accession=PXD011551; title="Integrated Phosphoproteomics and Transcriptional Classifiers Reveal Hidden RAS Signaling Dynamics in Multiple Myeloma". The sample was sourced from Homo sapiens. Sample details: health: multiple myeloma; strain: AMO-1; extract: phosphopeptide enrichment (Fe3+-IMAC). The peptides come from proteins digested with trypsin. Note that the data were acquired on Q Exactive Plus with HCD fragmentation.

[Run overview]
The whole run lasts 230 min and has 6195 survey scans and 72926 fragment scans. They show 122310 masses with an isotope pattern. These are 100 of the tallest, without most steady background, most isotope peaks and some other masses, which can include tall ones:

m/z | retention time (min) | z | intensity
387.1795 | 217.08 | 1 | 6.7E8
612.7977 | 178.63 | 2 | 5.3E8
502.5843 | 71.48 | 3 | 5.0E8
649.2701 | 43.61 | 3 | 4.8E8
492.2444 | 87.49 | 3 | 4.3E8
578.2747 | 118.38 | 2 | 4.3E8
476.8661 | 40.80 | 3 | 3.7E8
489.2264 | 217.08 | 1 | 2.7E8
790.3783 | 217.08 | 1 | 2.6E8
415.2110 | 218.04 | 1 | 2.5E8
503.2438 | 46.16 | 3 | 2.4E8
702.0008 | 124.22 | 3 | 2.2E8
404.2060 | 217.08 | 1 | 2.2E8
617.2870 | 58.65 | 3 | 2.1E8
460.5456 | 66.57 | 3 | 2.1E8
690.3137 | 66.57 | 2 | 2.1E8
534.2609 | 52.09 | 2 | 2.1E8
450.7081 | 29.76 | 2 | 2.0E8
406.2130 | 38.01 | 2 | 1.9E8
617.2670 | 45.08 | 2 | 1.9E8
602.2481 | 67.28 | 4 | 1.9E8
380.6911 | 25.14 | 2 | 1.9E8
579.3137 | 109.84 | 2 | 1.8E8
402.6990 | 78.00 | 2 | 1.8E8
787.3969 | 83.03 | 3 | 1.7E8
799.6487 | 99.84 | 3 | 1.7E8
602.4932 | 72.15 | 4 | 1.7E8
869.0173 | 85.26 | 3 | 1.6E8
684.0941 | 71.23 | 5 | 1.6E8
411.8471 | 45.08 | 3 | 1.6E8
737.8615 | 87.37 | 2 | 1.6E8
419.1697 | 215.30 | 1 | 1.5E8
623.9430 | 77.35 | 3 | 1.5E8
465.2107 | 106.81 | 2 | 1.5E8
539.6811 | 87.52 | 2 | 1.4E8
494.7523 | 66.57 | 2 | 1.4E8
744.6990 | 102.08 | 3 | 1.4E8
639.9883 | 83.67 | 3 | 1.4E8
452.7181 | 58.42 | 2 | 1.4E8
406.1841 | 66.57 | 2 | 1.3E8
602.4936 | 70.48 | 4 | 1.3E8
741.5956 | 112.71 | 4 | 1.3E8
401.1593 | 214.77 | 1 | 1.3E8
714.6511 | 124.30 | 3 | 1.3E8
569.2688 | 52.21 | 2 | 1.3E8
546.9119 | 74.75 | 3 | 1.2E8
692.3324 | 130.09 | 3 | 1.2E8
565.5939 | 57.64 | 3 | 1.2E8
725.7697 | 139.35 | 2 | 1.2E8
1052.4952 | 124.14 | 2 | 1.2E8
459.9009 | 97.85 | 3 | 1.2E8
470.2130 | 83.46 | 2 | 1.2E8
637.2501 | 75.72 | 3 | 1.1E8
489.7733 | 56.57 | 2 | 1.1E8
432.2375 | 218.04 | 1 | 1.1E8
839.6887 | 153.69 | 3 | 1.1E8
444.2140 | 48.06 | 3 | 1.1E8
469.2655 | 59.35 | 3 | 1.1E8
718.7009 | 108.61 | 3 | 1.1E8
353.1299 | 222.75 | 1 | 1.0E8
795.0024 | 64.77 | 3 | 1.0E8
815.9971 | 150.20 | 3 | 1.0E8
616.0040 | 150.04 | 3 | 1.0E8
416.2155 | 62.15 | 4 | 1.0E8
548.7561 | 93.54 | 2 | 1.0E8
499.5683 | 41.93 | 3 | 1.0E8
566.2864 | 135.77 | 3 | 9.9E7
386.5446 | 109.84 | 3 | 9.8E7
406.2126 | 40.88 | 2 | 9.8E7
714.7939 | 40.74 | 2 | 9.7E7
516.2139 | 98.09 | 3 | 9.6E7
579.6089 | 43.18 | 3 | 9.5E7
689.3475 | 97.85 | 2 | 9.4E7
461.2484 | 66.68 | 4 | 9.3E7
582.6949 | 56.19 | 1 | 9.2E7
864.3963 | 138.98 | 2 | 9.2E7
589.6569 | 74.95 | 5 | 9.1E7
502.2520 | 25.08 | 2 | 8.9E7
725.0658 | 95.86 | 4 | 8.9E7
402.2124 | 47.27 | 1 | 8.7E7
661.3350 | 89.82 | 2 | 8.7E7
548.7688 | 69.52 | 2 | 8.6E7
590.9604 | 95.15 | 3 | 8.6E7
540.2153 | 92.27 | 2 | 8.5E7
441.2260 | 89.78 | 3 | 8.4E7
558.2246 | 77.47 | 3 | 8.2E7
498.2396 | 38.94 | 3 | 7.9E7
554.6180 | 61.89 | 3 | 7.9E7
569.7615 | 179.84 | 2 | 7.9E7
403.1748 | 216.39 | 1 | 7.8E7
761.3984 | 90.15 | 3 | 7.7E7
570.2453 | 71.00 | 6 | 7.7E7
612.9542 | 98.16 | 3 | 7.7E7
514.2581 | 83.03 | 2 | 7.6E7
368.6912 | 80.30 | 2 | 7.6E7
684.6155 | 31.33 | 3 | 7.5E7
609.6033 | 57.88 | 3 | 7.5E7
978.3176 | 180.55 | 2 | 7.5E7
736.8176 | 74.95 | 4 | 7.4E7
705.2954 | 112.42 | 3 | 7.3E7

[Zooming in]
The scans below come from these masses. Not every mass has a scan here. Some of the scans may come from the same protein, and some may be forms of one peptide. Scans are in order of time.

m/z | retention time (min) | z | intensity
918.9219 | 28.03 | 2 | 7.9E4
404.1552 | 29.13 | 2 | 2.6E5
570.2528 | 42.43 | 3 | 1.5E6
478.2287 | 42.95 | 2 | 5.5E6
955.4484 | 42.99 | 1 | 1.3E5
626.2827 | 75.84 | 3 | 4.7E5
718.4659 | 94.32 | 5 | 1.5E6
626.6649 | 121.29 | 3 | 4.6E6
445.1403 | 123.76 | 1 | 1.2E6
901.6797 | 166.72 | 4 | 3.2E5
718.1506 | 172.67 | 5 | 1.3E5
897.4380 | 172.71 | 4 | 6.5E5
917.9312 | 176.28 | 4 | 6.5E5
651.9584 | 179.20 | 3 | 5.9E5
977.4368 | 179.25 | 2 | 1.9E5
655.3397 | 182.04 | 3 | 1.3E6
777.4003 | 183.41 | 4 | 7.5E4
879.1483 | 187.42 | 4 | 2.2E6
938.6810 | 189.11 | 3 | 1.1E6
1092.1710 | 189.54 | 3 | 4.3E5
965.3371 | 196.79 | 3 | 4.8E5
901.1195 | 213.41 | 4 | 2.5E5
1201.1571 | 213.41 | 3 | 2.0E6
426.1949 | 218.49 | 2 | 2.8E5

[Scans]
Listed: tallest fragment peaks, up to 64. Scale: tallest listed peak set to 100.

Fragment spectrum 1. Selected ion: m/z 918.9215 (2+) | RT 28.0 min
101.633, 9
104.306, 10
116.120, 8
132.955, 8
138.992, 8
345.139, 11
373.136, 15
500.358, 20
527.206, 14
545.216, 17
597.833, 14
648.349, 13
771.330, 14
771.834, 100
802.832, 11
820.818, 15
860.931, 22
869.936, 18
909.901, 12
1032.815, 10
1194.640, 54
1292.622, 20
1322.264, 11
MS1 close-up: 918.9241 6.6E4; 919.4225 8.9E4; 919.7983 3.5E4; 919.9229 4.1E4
Leading candidate: AEDGATPSPSNET(ph)PKKK
How sure: weak, 40%
Also possible: AEDGATPS(ph)PSNETPKKK, very weak, 30%; AEDGATPSPS(ph)NETPKKK, very weak, 15%
From: Myristoylated alanine-rich C-kinase substrate (MARCKS, P29966)
Assignments (best match): 345.139 = a_4, 373.136 = b_4, 500.358 = y_4, 527.206 = b_6-H2O, 545.216 = b_6, 597.833 = y_11-H3PO4^2, 648.349 = y_12-H3PO4^2, 869.936 = p-H3PO4^2, 909.901 = p-H2O^2, 1194.640 = y_11-H3PO4, 1292.622 = y_11

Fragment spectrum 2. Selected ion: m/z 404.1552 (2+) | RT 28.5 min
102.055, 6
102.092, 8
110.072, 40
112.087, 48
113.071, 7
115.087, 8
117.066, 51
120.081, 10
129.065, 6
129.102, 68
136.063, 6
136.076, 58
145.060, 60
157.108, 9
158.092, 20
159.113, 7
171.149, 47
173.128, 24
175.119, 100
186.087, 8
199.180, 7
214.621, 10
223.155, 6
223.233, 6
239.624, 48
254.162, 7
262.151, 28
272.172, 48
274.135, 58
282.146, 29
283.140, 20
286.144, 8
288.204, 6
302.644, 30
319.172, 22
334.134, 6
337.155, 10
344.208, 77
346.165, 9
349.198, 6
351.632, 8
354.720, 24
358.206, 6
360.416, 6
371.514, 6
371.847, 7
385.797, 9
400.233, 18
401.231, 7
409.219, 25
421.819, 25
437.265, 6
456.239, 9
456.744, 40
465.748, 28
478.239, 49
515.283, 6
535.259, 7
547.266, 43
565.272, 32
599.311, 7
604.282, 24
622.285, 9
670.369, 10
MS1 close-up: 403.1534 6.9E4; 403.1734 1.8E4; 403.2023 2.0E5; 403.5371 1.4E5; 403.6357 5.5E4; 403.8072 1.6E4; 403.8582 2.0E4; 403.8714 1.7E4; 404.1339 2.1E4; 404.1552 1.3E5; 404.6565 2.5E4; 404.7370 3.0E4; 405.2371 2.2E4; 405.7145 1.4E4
Leading candidate: SGSS(ph)FSR
How sure: strong, 95%
From: Phosphatidylinositol 4-phosphate 5-kinase type-1 alpha (PIP5K1A, Q99755)
Assignments: 112.087 = R-NH3 immonium, 117.066 = a_2, 120.081 = F immonium, 145.060 = b_2, 157.108 = y_1-H2O, 158.092 = y_1-NH3, 175.119 = y_1, 239.624 = y_4-H3PO4^2, 262.151 = y_2, 283.140 = y_5-H3PO4^2, 351.632 = y_6-H2O^2, 409.219 = y_3, 478.239 = y_4-H3PO4, 565.272 = y_5-H3PO4, 622.285 = y_6-H3PO4

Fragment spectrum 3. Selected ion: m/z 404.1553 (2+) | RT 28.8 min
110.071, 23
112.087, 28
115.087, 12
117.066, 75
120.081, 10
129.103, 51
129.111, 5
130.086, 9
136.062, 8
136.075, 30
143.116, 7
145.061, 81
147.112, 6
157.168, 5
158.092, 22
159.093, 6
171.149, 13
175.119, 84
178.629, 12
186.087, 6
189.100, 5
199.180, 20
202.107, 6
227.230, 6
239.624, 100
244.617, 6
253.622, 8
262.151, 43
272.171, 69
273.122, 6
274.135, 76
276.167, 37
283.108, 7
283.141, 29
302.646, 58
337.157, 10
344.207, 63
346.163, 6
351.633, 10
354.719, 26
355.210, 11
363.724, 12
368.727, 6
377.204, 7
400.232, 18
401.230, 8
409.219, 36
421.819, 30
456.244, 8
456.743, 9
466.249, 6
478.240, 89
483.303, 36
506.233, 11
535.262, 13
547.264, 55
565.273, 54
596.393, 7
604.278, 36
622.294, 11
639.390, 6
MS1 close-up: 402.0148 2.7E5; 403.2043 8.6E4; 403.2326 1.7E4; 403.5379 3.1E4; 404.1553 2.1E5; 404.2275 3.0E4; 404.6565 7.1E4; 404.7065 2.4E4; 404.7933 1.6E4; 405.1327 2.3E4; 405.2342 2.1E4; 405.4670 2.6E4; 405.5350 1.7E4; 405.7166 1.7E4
Same precursor as scan 2 and at about the same time. Shared peaks include scan 2's b_2, y_1, y_2 and y_3.
Leading candidate: SGSS(ph)FSR
How sure: strong, 95%
From: Phosphatidylinositol 4-phosphate 5-kinase type-1 alpha (PIP5K1A, Q99755)
Assignments: 112.087 = R-NH3 immonium, 117.066 = a_2, 120.081 = F immonium, 145.061 = b_2, 158.092 = y_1-NH3, 175.119 = y_1, 239.624 = y_4-H3PO4^2, 262.151 = y_2, 283.141 = y_5-H3PO4^2, 351.633 = y_6-H2O^2, 409.219 = y_3, 478.240 = y_4-H3PO4, 565.273 = y_5-H3PO4, 622.294 = y_6-H3PO4

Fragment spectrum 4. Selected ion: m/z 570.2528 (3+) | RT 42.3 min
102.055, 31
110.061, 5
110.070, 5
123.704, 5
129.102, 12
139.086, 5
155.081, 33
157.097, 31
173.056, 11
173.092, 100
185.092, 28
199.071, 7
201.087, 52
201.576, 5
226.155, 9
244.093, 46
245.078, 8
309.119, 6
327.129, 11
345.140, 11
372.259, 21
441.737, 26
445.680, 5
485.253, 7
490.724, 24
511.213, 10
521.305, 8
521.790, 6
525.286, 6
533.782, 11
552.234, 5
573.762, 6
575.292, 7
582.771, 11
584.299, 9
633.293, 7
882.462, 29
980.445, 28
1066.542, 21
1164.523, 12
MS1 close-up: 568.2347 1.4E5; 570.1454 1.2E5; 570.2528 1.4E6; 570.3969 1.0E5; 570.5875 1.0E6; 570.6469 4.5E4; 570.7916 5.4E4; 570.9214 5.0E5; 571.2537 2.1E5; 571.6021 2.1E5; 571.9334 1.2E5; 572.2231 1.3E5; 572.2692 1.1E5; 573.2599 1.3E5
Leading candidate: AEDGATPSPSNET(ph)PKK
How sure: moderate, 70%
Also possible: AEDGATPSPS(ph)NETPKK, very weak, 15%
From: Myristoylated alanine-rich C-kinase substrate (MARCKS, P29966)
Assignments (best match): 102.055 = E immonium, 129.102 = y_1-H2O, 157.097 = internal-PS-CO, 173.056 = internal-DG, 173.092 = a_2, 185.092 = internal-PS, 201.087 = b_2, 226.155 = internal-PK, 244.093 = internal-NE, 245.078 = internal-ED, 345.140 = internal-DGAT, 372.259 = y_3, 441.737 = y_8-H3PO4^2, 485.253 = y_9-H3PO4^2, 490.724 = y_8^2, 533.782 = y_10-H3PO4^2, 573.762 = y_10-H2O^2, 582.771 = y_10^2, 584.299 = y_11-H3PO4^2, 633.293 = y_11^2, 882.462 = y_8-H3PO4, 980.445 = y_8, 1066.542 = y_10-H3PO4, 1164.523 = y_10

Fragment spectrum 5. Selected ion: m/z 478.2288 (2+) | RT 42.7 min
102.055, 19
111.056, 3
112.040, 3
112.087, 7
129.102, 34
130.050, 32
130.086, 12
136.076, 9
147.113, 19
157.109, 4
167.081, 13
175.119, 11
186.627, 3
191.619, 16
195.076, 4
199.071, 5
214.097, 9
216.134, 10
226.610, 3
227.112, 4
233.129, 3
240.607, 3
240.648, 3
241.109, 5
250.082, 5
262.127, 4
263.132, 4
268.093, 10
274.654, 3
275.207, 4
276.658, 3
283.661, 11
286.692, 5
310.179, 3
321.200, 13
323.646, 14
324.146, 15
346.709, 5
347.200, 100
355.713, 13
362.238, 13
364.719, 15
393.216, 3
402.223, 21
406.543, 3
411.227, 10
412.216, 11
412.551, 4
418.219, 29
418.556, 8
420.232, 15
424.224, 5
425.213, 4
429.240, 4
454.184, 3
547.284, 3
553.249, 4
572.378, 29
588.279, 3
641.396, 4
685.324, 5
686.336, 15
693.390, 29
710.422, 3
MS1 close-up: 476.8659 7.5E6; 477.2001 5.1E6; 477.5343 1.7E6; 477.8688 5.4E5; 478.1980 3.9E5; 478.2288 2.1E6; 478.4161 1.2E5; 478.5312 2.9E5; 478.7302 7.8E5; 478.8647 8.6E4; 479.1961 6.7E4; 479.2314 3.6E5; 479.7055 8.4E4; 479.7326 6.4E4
Leading candidate: (ac)-SSS(ph)PLSKK
How sure: strong, 90%
From: Ubiquitin-like modifier-activating enzyme 1 (UBA1, P22314)
Assignments: 102.055 = a_1, 129.102 = y_1-H2O, 130.050 = b_1, 130.086 = y_1-NH3, 147.113 = y_1, 199.071 = b_2-H2O, 275.207 = y_2, 286.692 = y_5^2, 321.200 = y_6-H3PO4^2, 362.238 = y_3, 364.719 = y_7-H3PO4^2, 429.240 = p-H3PO4^2, 572.378 = y_5, 641.396 = y_6-H3PO4

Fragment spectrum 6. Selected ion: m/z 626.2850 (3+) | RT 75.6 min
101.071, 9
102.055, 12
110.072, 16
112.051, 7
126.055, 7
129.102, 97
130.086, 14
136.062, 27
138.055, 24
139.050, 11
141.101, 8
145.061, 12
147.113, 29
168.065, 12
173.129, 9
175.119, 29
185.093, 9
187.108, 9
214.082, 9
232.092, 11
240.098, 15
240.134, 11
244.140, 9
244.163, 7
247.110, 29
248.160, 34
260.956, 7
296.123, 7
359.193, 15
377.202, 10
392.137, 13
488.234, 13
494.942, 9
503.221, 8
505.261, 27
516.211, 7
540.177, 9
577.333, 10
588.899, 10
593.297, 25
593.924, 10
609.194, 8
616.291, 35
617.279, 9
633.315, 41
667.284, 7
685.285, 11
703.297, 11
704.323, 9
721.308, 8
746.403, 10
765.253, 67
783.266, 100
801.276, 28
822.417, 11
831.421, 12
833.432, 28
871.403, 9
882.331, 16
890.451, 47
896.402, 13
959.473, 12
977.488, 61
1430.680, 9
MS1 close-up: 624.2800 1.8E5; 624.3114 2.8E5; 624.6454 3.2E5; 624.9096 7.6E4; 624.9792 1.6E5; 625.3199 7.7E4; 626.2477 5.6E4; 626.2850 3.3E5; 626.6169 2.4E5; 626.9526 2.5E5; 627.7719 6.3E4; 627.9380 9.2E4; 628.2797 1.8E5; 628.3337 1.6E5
Leading candidate: RST(ph)DSSSVSGSLQQETK
How sure: weak, 55%
Also possible: RS(ph)TDSSSVSGSLQQETK, very weak, 15%; RSTDS(ph)SSVSGSLQQETK, very weak, 15%; something else, very weak, 15%
From: Caspase activity and apoptosis inhibitor 1 (CAAP1, Q9H8G2)
Assignments (best match): 101.071 = Q immonium, 102.055 = E immonium, 129.102 = y_1-H2O, 130.086 = y_1-NH3, 145.061 = internal-SG, 147.113 = y_1, 187.108 = internal-SV, 214.082 = internal-SGS-H2O, 232.092 = internal-SGS, 244.140 = b_2, 248.160 = y_2, 359.193 = y_3-H2O, 377.202 = y_3, 392.137 = b_7-H2O^2, 488.234 = y_4-NH3, 505.261 = y_4, 540.177 = b_4, 616.291 = y_5-NH3, 633.315 = y_5, 703.297 = b_7-H3PO4, 746.403 = y_6, 783.266 = b_7-H2O, 801.276 = b_7, 833.432 = y_7, 882.331 = b_8-H2O, 890.451 = y_8, 959.473 = y_9-H2O, 977.488 = y_9

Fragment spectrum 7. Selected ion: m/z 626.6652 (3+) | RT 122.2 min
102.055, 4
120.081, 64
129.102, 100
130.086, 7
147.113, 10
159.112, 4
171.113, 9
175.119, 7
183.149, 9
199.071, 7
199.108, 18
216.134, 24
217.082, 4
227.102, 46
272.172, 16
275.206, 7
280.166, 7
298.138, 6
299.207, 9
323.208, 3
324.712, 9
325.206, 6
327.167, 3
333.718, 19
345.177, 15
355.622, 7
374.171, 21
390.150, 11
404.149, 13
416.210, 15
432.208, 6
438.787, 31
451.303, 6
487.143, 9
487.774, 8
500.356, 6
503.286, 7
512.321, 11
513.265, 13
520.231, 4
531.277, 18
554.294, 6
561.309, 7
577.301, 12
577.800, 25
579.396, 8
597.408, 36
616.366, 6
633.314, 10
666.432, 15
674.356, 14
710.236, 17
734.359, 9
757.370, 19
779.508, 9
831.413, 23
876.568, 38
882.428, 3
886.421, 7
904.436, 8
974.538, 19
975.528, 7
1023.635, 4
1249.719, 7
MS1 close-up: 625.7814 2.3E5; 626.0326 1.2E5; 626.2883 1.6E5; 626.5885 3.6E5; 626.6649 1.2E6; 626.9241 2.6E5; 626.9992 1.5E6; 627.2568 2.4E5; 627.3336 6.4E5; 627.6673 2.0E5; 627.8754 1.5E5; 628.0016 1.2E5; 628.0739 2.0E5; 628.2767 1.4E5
Leading candidate: TPVLPERAKEENGGQPR
How sure: weak, 50%
Also possible: something else, weak, 50%
From: Metabotropic glycine receptor (GPR158, Q5T848), if the peptide is right
Assignments: 102.055 = E immonium, 171.113 = a_2, 175.119 = y_1, 199.108 = b_2, 272.172 = y_2, 280.166 = b_3-H2O, 561.309 = b_10^2, 674.356 = b_12-NH3^2, 734.359 = y_13^2, 757.370 = y_7

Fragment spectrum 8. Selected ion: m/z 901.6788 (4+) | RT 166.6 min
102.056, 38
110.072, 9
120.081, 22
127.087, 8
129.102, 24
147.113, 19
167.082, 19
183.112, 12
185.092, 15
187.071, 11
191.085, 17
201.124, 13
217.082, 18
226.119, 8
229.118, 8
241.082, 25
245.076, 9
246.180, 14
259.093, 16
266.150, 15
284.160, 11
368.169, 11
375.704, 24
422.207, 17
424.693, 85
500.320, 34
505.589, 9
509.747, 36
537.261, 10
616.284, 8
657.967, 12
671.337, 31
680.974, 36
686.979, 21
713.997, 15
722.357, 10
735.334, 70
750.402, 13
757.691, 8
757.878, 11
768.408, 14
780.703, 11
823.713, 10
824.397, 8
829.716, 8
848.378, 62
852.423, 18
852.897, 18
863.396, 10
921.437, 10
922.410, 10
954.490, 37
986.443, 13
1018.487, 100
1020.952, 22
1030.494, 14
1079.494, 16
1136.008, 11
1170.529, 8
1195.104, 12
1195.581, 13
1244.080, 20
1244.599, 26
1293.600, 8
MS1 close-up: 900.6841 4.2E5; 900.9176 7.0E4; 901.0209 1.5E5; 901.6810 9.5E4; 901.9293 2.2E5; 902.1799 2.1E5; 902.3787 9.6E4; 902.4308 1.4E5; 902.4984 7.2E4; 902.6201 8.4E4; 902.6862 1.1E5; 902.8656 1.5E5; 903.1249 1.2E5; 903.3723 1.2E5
Leading candidate: RRVS(ph)GPDPKPGSNC(cam)SPAQSVLSEVPSVPTN(deam)GM(ox)AK
How sure: strong, 90%
From: Ubiquitin-like modifier-activating enzyme 1 (UBA1, P22314)
Assignments: 102.056 = E immonium, 129.102 = y_1-H2O, 147.113 = y_1, 167.082 = internal-SP-H2O, 185.092 = internal-SP, 201.124 = y_2-NH3, 217.082 = internal-SE, 229.118 = internal-EV, 266.150 = internal-VPS-H2O, 284.160 = internal-VPS, 368.169 = y_7^2, 375.704 = b_7-H3PO4^2, 422.207 = y_4, 424.693 = b_7^2, 509.747 = y_10^2, 537.261 = b_9^2, 657.967 = b_18^3, 671.337 = y_7-CH4SO, 686.979 = b_19^3, 735.334 = y_7, 750.402 = b_7-H3PO4, 757.691 = b_21^3, 829.716 = b_23^3, 848.378 = b_7, 921.437 = y_9, 922.410 = b_17^2, 954.490 = y_10-CH4SO, 986.443 = b_18^2, 1018.487 = y_10, 1020.952 = b_19-H2O^2, 1030.494 = b_20-H3PO4^2, 1079.494 = b_20^2, 1244.080 = b_23^2, 1293.600 = b_24^2

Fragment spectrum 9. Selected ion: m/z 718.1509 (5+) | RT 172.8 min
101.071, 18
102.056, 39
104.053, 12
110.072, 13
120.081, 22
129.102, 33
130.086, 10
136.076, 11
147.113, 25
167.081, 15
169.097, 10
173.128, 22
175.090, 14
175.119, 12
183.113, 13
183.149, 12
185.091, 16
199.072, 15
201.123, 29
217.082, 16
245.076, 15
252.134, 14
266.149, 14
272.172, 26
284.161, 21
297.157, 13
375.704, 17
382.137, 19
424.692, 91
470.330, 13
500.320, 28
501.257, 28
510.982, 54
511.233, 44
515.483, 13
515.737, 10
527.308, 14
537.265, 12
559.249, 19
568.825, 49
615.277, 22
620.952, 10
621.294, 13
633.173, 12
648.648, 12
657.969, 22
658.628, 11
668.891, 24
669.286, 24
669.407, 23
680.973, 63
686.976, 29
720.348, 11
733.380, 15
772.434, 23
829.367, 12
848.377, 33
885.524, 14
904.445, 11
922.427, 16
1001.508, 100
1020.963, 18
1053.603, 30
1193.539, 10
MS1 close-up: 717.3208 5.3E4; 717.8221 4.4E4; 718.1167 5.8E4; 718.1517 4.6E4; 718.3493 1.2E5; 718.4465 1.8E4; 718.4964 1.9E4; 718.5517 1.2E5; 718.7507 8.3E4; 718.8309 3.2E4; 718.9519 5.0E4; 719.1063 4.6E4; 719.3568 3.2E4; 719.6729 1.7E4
Relative to scan 8, the neutral mass is about 16.97 Da lighter. Recurring here: that scan's b_7, b_7^2, b_9^2, b_18^3, b_19^3 and y_1. Shifted by that mass, divided by the ion's charge: that scan's y_10 to 1001.508, y_10^2 to 501.257.
Leading candidate: RRVS(ph)GPDPKPGSNC(cam)SPAQSVLSEVPSVPTNGMAK
How sure: strong, 90%
From: Ubiquitin-like modifier-activating enzyme 1 (UBA1, P22314)
Assignments: 101.071 = Q immonium, 102.056 = E immonium, 104.053 = M immonium, 129.102 = y_1-H2O, 130.086 = y_1-NH3, 147.113 = y_1, 201.123 = y_2-NH3, 266.149 = internal-VPS-H2O, 284.161 = internal-VPS, 297.157 = internal-PAQ, 375.704 = b_7-H3PO4^2, 424.692 = b_7^2, 501.257 = y_10^2, 537.265 = b_9^2, 559.249 = b_15^3, 615.277 = b_17^3, 657.969 = b_18^3, 686.976 = b_19^3, 829.367 = b_15-H2O^2, 848.377 = b_7, 904.445 = y_9, 1001.508 = y_10, 1020.963 = b_19-H2O^2

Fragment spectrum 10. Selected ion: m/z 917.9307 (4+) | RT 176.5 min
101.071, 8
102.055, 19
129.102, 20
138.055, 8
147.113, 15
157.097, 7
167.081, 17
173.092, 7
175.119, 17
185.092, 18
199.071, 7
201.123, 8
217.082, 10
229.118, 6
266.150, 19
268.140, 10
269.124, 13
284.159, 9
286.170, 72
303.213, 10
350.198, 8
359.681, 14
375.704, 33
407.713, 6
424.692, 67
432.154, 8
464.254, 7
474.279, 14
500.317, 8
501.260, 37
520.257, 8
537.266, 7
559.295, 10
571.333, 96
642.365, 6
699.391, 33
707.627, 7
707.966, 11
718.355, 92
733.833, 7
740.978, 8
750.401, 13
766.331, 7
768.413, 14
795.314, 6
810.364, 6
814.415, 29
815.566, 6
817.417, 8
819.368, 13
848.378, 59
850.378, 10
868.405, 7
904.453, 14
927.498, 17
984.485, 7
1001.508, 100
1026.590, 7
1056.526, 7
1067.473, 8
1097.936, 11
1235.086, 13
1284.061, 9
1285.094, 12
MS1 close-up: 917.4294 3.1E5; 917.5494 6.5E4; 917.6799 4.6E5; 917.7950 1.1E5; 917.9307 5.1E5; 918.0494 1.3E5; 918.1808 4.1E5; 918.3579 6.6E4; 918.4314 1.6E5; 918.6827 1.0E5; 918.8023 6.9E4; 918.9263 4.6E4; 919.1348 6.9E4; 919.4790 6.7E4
Leading candidate: RRVS(ph)GPDPKPGSNC(cam)S(ph)PAQSVLSEVPSVPTNGMAK isolated at M+2
How sure: weak, 55%
Also possible: RRVS(ph)GPDPKPGS(ph)NC(cam)SPAQSVLSEVPSVPTNGMAK isolated at M+2, very weak, 15%; RRVS(ph)GPDPKPGSNC(cam)SPAQS(ph)VLSEVPSVPTNGMAK isolated at M+2, very weak, 10%; something else, very weak, 20%
From: Ubiquitin-like modifier-activating enzyme 1 (UBA1, P22314)
Assignments (best match): 101.071 = Q immonium, 102.055 = E immonium, 129.102 = y_1-H2O, 147.113 = y_1, 157.097 = internal-PS-CO, 167.081 = internal-PS-H2O, 185.092 = internal-PS, 199.071 = internal-SE-H2O, 201.123 = y_2-NH3, 217.082 = internal-SE, 229.118 = internal-EV, 266.150 = internal-VPS-H2O, 284.159 = internal-VPS, 359.681 = y_7^2, 375.704 = b_7-H3PO4^2, 424.692 = b_7^2, 501.260 = y_10^2, 520.257 = y_5, 537.266 = b_9^2, 718.355 = y_7, 750.401 = b_7-H3PO4, 817.417 = y_8, 848.378 = b_7, 904.453 = y_9, 984.485 = y_10-NH3, 1001.508 = y_10, 1284.061 = b_23^2

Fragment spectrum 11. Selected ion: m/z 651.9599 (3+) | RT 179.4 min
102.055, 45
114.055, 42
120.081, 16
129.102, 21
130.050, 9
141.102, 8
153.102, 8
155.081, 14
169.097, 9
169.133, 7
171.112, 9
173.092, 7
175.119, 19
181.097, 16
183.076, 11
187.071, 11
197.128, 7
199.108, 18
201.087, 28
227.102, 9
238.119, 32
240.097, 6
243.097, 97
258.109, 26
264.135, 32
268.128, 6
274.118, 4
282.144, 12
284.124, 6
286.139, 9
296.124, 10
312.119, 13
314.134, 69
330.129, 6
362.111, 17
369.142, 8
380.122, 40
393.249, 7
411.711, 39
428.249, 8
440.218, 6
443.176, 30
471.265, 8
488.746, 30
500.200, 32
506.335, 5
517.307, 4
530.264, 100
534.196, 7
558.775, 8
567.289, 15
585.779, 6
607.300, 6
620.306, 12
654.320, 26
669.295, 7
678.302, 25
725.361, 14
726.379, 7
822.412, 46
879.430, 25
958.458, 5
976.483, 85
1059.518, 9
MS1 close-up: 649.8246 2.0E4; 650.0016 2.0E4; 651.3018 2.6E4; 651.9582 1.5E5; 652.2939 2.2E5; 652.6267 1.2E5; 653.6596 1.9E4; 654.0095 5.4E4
Leading candidate: (ac)-AEAEGVPTT(ph)PGPASGSTFR
How sure: very strong, 98%
From: Reticulophagy regulator 3 (RETREG3, Q86VR2)
Assignments: 102.055 = E immonium, 114.055 = b_1, 120.081 = F immonium, 141.102 = internal-PA-CO, 155.081 = internal-PG, 169.097 = internal-PA, 169.133 = internal-VP-CO, 171.112 = internal-PT-CO, 173.092 = internal-EA-CO, 175.119 = y_1, 181.097 = internal-PT-H2O, 183.076 = internal-EA-H2O, 187.071 = internal-EG, 197.128 = internal-VP, 199.108 = internal-PT, 201.087 = internal-EA, 240.097 = internal-AEG-H2O, 243.097 = b_2, 258.109 = internal-AEG, 286.139 = a_3, 296.124 = b_3-H2O, 312.119 = internal-EAE-H2O, 314.134 = b_3, 330.129 = internal-EAE, 362.111 = internal-PTT(ph)-H2O, 380.122 = internal-PTT(ph), 411.711 = y_8^2, 440.218 = y_9^2, 443.176 = b_4, 488.746 = y_10^2, 500.200 = b_5, 530.264 = y_11-H3PO4^2, 534.196 = internal-PTT(ph)PG, 567.289 = y_5, 654.320 = y_6, 669.295 = y_13-H2O^2, 678.302 = y_13^2, 725.361 = y_7, 822.412 = y_8, 879.430 = y_9, 976.483 = y_10, 1059.518 = y_11-H3PO4

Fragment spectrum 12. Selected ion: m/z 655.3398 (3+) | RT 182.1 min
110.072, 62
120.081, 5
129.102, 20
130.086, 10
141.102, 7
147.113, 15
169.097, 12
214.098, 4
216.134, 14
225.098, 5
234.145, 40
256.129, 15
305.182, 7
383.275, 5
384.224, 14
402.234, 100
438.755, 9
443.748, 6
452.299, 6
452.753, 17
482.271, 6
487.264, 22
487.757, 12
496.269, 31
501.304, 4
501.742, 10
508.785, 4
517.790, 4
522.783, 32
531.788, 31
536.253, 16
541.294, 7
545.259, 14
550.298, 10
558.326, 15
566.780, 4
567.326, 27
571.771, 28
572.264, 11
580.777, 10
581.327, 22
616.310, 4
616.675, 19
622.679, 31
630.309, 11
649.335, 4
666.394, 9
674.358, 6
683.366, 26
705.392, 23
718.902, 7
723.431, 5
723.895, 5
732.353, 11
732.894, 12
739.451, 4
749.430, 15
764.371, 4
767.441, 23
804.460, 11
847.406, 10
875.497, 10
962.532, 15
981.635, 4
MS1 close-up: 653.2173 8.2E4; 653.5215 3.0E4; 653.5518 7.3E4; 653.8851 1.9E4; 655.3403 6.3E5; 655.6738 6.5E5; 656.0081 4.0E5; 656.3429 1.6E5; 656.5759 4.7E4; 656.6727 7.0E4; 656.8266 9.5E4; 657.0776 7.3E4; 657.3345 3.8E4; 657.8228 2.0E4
Leading candidate: RILS(ph)DVTHSAVFGVPASK
How sure: very strong, 99%
From: AP2-associated protein kinase 1 (AAK1, Q2M2I8)
Assignments: 110.072 = H immonium, 120.081 = F immonium, 129.102 = y_1-H2O, 130.086 = y_1-NH3, 141.102 = internal-PA-CO, 147.113 = y_1, 169.097 = internal-PA, 216.134 = y_2-H2O, 225.098 = internal-HS, 234.145 = y_2, 256.129 = internal-PAS, 305.182 = y_3, 383.275 = b_3, 384.224 = y_4-H2O, 402.234 = y_4, 452.299 = b_4-H3PO4, 452.753 = b_8-H3PO4^2, 496.269 = b_9-H3PO4^2, 501.304 = y_5, 501.742 = b_8^2, 531.788 = b_10-H3PO4^2, 536.253 = b_9-H2O^2, 541.294 = y_6-NH3, 545.259 = b_9^2, 550.298 = y_11^2, 558.326 = y_6, 567.326 = b_5-H3PO4, 571.771 = b_10-H2O^2, 572.264 = b_10-NH3^2, 580.777 = b_10^2, 581.327 = b_11-H3PO4^2, 622.679 = p-H3PO4^3, 630.309 = b_11^2, 649.335 = p-H2O^3, 666.394 = b_6-H3PO4, 683.366 = b_13-H3PO4^2, 705.392 = y_7, 732.353 = b_13^2, 732.894 = b_14-H3PO4^2, 764.371 = b_6, 767.441 = b_7-H3PO4, 804.460 = y_8, 847.406 = b_7-H2O, 875.497 = y_9, 962.532 = y_10

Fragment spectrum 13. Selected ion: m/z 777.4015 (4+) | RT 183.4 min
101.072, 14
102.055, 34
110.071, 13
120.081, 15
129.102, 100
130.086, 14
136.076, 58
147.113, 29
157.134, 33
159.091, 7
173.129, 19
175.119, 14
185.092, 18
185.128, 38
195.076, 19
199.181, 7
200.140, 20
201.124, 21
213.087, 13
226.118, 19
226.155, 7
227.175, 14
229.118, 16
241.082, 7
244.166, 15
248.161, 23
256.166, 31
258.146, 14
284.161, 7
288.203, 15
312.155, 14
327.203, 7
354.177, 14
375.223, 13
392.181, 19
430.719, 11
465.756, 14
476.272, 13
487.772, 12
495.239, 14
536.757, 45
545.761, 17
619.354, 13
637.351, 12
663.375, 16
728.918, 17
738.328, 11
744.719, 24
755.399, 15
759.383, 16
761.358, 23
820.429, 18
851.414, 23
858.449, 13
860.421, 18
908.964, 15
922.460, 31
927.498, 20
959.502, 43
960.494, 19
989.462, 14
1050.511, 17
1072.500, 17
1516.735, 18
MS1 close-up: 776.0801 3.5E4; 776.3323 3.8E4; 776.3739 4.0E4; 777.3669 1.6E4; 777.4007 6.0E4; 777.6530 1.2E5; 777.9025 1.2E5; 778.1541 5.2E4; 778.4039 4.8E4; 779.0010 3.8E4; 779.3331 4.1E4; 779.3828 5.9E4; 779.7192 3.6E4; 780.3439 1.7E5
Leading candidate: TS(ph)PKPAVVETVTTAKPQQIQALM(ox)DEVTK
How sure: moderate, 75%
Also possible: T(ph)SPKPAVVETVTTAKPQQIQALM(ox)DEVTK, very weak, 20%
From: Methionine--tRNA ligase, cytoplasmic (MARS1, P56192)
Assignments (best match): 101.072 = Q immonium, 102.055 = E immonium, 129.102 = y_1-H2O, 130.086 = y_1-NH3, 147.113 = y_1, 248.161 = y_2, 354.177 = internal-PQQ, 430.719 = b_8^2, 476.272 = y_4, 495.239 = b_9^2, 536.757 = b_10-H2O^2, 545.761 = b_10^2, 663.375 = b_7-H3PO4, 738.328 = y_6, 761.358 = b_7, 851.414 = y_7, 858.449 = y_15^2, 860.421 = b_8, 908.964 = y_16^2, 922.460 = y_8, 927.498 = y_17-CH4SO^2, 959.502 = y_17^2, 989.462 = b_9, 1050.511 = y_9, 1072.500 = b_10-H2O

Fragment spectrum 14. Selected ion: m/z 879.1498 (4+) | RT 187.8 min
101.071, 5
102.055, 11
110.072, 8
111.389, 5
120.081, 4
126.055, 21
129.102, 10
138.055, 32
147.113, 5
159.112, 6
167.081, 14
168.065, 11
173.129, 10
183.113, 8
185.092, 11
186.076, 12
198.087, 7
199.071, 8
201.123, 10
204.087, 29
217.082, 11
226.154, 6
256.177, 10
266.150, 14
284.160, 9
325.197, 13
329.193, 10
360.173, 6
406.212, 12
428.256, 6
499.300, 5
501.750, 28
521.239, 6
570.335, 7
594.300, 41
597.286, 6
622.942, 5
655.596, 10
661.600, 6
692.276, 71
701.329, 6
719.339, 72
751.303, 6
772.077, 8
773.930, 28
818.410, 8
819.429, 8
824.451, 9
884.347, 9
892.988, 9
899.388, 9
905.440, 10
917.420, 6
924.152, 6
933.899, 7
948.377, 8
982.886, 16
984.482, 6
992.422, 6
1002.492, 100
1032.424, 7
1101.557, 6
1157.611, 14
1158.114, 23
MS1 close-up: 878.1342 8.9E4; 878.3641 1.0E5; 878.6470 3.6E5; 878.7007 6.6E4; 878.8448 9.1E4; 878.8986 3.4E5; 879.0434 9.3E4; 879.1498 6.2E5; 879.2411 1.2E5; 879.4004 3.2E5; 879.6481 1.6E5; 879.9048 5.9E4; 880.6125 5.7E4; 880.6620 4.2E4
Leading candidate: none found

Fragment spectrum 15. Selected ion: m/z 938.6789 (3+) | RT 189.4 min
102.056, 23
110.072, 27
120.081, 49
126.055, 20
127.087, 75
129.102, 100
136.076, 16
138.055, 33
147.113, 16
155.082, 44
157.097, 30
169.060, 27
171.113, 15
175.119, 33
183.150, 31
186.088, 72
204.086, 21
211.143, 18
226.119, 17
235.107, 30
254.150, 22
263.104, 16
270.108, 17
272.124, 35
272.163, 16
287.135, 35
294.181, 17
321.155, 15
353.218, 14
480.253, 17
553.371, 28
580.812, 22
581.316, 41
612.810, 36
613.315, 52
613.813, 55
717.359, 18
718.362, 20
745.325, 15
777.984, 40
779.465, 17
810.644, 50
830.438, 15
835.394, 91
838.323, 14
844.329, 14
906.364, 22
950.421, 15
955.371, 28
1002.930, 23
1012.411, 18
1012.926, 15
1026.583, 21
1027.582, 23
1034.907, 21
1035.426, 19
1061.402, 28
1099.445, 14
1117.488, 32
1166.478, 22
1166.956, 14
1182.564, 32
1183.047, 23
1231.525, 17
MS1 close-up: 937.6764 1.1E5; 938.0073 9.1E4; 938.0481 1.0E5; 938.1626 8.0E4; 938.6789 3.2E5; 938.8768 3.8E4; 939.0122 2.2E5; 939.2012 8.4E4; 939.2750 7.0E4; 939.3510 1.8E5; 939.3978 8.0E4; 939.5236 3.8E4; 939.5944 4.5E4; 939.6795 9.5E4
Leading candidate: GQTPLT(ph)EGS(ph)EDLDGHS(ph)DPEESFAR
How sure: moderate, 75%
Also possible: something else, very weak, 25%
From: Reticulophagy regulator 3 (RETREG3, Q86VR2), if the peptide is right
Assignments: 102.056 = E immonium, 110.072 = H immonium, 120.081 = F immonium, 169.060 = b_2-NH3, 175.119 = y_1, 186.088 = b_2, 270.108 = b_3-NH3, 287.135 = b_3, 480.253 = y_4, 835.394 = y_7, 950.421 = y_8, 955.371 = y_17-H3PO4^2

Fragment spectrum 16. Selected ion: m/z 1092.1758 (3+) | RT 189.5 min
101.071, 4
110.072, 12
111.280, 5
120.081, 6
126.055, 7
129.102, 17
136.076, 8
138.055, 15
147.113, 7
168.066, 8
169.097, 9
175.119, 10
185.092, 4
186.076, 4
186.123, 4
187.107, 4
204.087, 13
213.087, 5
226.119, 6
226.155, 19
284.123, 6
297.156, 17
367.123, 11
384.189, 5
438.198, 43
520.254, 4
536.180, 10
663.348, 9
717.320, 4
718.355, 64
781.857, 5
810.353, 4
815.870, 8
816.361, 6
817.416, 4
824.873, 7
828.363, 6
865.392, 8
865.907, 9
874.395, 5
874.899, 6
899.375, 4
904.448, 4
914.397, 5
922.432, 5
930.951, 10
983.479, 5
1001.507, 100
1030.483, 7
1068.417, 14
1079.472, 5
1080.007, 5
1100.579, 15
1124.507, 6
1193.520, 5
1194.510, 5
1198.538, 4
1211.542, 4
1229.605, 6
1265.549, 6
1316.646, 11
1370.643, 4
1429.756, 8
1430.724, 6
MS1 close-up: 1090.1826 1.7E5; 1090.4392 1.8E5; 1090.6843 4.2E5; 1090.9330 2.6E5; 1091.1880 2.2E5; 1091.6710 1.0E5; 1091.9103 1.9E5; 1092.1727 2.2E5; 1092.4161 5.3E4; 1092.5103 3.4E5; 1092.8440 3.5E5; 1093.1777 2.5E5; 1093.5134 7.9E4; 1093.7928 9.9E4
Compared with scan 9, this peptide measures about 312.21 Da lighter. The peaks in common include scan 9's y_1, y_9 and y_10.
Leading candidate: VS(ph)GPDPKPGSNC(cam)SPAQSVLSEVPSVPTNGMAK
How sure: moderate, 70%
Also possible: VSGPDPKPGSNC(cam)S(ph)PAQSVLSEVPSVPTNGMAK, very weak, 20%; VSGPDPKPGS(ph)NC(cam)SPAQSVLSEVPSVPTNGMAK, very weak, 5%
From: Ubiquitin-like modifier-activating enzyme 1 (UBA1, P22314)
Assignments (best match): 101.071 = Q immonium, 129.102 = y_1-H2O, 147.113 = y_1, 169.097 = b_2-H3PO4, 185.092 = internal-SP, 187.107 = internal-SV, 213.087 = internal-PD, 226.119 = b_3-H3PO4, 226.155 = internal-PK, 297.156 = internal-PAQ, 384.189 = internal-SPAQ, 438.198 = b_5-H3PO4, 520.254 = y_5, 536.180 = b_5, 663.348 = b_7-H3PO4, 717.320 = b_15-H3PO4^2, 718.355 = y_7, 817.416 = y_8, 824.873 = b_17-H3PO4^2, 874.395 = b_18-H3PO4^2, 874.899 = b_18-H3PO4^2 isotope, 904.448 = y_9, 914.397 = b_18-H2O^2, 930.951 = b_19-H3PO4^2, 983.479 = y_10-H2O, 1001.507 = y_10, 1079.472 = b_21-NH3^2, 1080.007 = y_21^2, 1100.579 = y_11, 1229.605 = y_12, 1265.549 = b_13-H3PO4, 1316.646 = y_13, 1429.756 = y_14

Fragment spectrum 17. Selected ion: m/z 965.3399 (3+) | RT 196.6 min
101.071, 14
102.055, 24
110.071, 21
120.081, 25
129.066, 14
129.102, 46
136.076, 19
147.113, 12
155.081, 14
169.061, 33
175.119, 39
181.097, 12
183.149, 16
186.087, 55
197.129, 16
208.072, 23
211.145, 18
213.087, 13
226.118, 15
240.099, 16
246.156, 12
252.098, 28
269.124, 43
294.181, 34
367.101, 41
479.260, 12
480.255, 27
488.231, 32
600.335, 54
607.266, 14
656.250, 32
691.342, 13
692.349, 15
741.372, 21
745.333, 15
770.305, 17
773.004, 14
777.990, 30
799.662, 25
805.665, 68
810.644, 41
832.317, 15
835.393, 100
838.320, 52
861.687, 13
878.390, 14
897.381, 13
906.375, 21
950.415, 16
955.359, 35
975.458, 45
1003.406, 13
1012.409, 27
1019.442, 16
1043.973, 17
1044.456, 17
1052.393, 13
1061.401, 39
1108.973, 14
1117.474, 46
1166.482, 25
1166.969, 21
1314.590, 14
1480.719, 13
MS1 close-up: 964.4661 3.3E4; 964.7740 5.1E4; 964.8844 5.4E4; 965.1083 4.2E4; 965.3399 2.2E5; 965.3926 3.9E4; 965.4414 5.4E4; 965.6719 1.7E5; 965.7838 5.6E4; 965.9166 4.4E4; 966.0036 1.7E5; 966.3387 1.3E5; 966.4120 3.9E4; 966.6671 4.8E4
Leading candidate: GQT(ph)PLT(ph)EGS(ph)EDLDGHS(ph)DPEESFAR
How sure: very strong, 98%
From: Reticulophagy regulator 3 (RETREG3, Q86VR2)
Assignments: 101.071 = Q immonium, 102.055 = E immonium, 110.071 = H immonium, 120.081 = F immonium, 169.061 = b_2-NH3, 175.119 = y_1, 186.087 = b_2, 246.156 = y_2, 269.124 = b_3-H3PO4, 367.101 = b_3, 479.260 = b_5-H3PO4, 480.255 = y_4, 607.266 = y_11-H3PO4^2, 656.250 = y_11^2, 770.305 = y_13^2, 835.393 = y_7, 950.415 = y_8, 955.359 = y_17-H3PO4^2, 1019.442 = y_9-H3PO4

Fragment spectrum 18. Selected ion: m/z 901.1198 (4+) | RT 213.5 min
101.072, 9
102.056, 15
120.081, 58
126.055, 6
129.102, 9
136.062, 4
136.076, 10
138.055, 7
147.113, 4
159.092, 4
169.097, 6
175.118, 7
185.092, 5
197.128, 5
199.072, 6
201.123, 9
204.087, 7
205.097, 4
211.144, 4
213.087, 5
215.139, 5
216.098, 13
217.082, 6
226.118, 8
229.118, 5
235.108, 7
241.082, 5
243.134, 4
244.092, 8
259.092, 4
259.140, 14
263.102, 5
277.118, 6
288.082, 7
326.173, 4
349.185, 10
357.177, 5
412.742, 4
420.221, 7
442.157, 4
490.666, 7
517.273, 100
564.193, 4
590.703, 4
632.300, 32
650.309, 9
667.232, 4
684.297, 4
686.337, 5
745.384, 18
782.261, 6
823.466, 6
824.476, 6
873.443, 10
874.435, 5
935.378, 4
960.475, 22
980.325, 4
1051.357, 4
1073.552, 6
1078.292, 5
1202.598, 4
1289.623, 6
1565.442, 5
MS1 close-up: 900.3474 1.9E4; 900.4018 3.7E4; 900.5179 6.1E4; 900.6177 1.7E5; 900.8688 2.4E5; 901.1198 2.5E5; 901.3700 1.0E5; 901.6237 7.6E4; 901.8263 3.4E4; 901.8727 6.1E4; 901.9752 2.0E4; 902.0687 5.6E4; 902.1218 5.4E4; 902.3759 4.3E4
Leading candidate: SPS(ph)SDLDT(ph)DAEGDDFELLDQSELSQLDPASSR isolated at M+2
How sure: very weak, 35%
Also possible: SPSS(ph)DLDT(ph)DAEGDDFELLDQSELSQLDPASSR isolated at M+2, very weak, 35%; S(ph)PSSDLDT(ph)DAEGDDFELLDQSELSQLDPASSR isolated at M+2, very weak, 25%
From: Reticulophagy regulator 3 (RETREG3, Q86VR2)
Assignments (best match): 101.072 = Q immonium, 102.056 = E immonium, 120.081 = F immonium, 169.097 = internal-PA, 175.118 = y_1, 185.092 = b_2, 199.072 = internal-SE-H2O, 201.123 = internal-LS, 213.087 = internal-DP, 215.139 = internal-EL-CO, 216.098 = internal-QS, 217.082 = internal-SE, 229.118 = internal-DL, 235.108 = internal-DF-CO, 243.134 = internal-EL, 244.092 = internal-DQ, 259.140 = y_5^2, 263.102 = internal-DF, 277.118 = internal-FE, 288.082 = internal-GDD, 326.173 = internal-LDP, 349.185 = y_3, 357.177 = internal-LDQ, 420.221 = y_4, 517.273 = y_5, 632.300 = y_6, 667.232 = b_6, 745.384 = y_7, 782.261 = b_7, 873.443 = y_8, 960.475 = y_9, 980.325 = b_9-H3PO4, 1051.357 = b_10-H3PO4, 1073.552 = y_10, 1078.292 = b_9, 1202.598 = y_11, 1289.623 = y_12, 1565.442 = b_14

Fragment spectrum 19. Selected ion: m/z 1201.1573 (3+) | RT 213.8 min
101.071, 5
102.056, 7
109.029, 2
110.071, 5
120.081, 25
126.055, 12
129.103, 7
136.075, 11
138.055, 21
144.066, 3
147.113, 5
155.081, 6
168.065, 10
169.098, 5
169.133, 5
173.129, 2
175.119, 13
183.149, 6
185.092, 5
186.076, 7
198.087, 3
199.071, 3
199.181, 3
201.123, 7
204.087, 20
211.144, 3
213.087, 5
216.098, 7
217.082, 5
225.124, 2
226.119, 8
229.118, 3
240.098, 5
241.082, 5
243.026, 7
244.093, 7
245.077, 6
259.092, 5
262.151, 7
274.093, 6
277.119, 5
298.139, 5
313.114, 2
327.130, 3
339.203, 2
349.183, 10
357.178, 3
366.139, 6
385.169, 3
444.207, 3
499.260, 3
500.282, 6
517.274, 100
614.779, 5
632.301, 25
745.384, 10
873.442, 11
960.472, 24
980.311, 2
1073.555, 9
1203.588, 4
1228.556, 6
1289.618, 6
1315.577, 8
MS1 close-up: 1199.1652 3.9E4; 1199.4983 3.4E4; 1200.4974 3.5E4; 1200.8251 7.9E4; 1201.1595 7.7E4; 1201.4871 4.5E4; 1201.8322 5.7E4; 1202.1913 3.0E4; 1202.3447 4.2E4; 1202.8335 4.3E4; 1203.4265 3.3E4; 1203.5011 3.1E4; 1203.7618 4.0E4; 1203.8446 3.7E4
Leading candidate: SPS(ph)S(ph)DLDTDAEGDDFELLDQSELSQLDPASSR isolated at M+2
How sure: very weak, 20%
Also possible: SPSS(ph)DLDTDAEGDDFELLDQS(ph)ELSQLDPASSR isolated at M+2, very weak, 15%; SPS(ph)SDLDTDAEGDDFELLDQS(ph)ELSQLDPASSR isolated at M+2, very weak, 10%; SPSS(ph)DLDT(ph)DAEGDDFELLDQSELSQLDPASSR isolated at M+2, very weak, 10%; something else, weak, 45%
From: Reticulophagy regulator 3 (RETREG3, Q86VR2), if the peptide is right
Assignments (best match): 101.071 = Q immonium, 102.056 = E immonium, 120.081 = F immonium, 169.098 = internal-PA, 173.129 = internal-LS-CO, 175.119 = y_1, 185.092 = b_2, 198.087 = internal-QS-H2O, 199.071 = internal-DT-H2O, 201.123 = internal-LS, 213.087 = internal-DP, 216.098 = internal-QS, 217.082 = internal-DT, 229.118 = internal-DL, 244.093 = internal-DQ, 262.151 = y_2, 277.119 = internal-FE, 349.183 = y_3, 357.178 = internal-LDQ, 444.207 = internal-LDQS, 499.260 = y_5-H2O, 517.274 = y_5, 632.301 = y_6, 745.384 = y_7, 873.442 = y_8, 960.472 = y_9, 1073.555 = y_10

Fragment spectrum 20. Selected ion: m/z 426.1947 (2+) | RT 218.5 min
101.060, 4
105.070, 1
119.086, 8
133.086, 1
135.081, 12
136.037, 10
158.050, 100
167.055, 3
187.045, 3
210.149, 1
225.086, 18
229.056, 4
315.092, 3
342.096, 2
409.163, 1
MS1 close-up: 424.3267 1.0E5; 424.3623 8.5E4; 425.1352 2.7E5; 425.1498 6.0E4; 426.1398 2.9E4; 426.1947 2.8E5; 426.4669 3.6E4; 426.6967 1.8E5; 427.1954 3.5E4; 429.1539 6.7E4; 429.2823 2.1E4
Leading candidate: FSAGPGC(cam)R
How sure: weak, 45%
Also possible: something else, weak, 55%
From: Putative protein FAM157B (FAM157B, P0CG42), if the peptide is right
Assignments: no ion series assigned

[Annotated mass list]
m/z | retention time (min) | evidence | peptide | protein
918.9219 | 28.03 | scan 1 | AEDGATPSPSNET(ph)PKKK (site uncertain) | MARCKS
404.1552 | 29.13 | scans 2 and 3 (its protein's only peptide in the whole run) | SGSS(ph)FSR | PIP5K1A (rests on one peptide)
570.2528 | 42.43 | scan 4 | AEDGATPSPSNET(ph)PKK (site uncertain) | MARCKS
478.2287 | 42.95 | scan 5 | (ac)-SSS(ph)PLSKK | UBA1
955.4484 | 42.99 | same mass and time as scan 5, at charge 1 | (ac)-SSS(ph)PLSKK | UBA1
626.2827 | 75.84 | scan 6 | RST(ph)DSSSVSGSLQQETK (site uncertain) | CAAP1
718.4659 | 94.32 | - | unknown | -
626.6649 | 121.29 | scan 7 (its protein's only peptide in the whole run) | TPVLPERAKEENGGQPR (uncertain) | GPR158, if the peptide is right (rests on one peptide)
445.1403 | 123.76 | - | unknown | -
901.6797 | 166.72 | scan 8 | RRVS(ph)GPDPKPGSNC(cam)SPAQSVLSEVPSVPTN(deam)GM(ox)AK | UBA1
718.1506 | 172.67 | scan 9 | RRVS(ph)GPDPKPGSNC(cam)SPAQSVLSEVPSVPTNGMAK | UBA1
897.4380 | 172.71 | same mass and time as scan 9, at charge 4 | RRVS(ph)GPDPKPGSNC(cam)SPAQSVLSEVPSVPTNGMAK | UBA1
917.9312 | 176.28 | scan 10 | RRVS(ph)GPDPKPGSNC(cam)S(ph)PAQSVLSEVPSVPTNGMAK isolated at M+2 (site uncertain) | UBA1
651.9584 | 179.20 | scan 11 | (ac)-AEAEGVPTT(ph)PGPASGSTFR | RETREG3
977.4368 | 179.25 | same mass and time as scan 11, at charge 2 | (ac)-AEAEGVPTT(ph)PGPASGSTFR | RETREG3
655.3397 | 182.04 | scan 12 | RILS(ph)DVTHSAVFGVPASK | AAK1
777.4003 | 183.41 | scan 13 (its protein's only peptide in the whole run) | TS(ph)PKPAVVETVTTAKPQQIQALM(ox)DEVTK (site uncertain) | MARS1 (rests on one peptide)
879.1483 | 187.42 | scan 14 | unknown | -
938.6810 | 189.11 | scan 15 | GQTPLT(ph)EGS(ph)EDLDGHS(ph)DPEESFAR (uncertain) | RETREG3, if the peptide is right
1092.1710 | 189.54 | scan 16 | VS(ph)GPDPKPGSNC(cam)SPAQSVLSEVPSVPTNGMAK (site uncertain) | UBA1
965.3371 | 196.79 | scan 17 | GQT(ph)PLT(ph)EGS(ph)EDLDGHS(ph)DPEESFAR | RETREG3
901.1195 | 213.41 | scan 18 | SPS(ph)SDLDT(ph)DAEGDDFELLDQSELSQLDPASSR isolated at M+2 (site uncertain) | RETREG3
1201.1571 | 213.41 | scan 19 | SPS(ph)S(ph)DLDTDAEGDDFELLDQSELSQLDPASSR isolated at M+2 (only a guess) | RETREG3, if the peptide is right
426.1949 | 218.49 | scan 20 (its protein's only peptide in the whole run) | FSAGPGC(cam)R (only a guess) | FAM157B, if the peptide is right (rests on one peptide)

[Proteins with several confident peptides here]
- Scans 1 and 4: 2 peptides of Myristoylated alanine-rich C-kinase substrate (MARCKS, P29966). These scans cover residues 138-154 of its 332 residues.
- Scans 5, 8, 9, 10 and 16: 3 peptides of Ubiquitin-like modifier-activating enzyme 1 (UBA1, P22314). These scans cover residues 2-43 of its 1058 residues.
- Scans 11, 17 and 18: 3 peptides of Reticulophagy regulator 3 (RETREG3, Q86VR2). These scans cover residues 2-20, 305-328 and 433-464 of its 466 residues. Scans 15 and 19 may belong here too.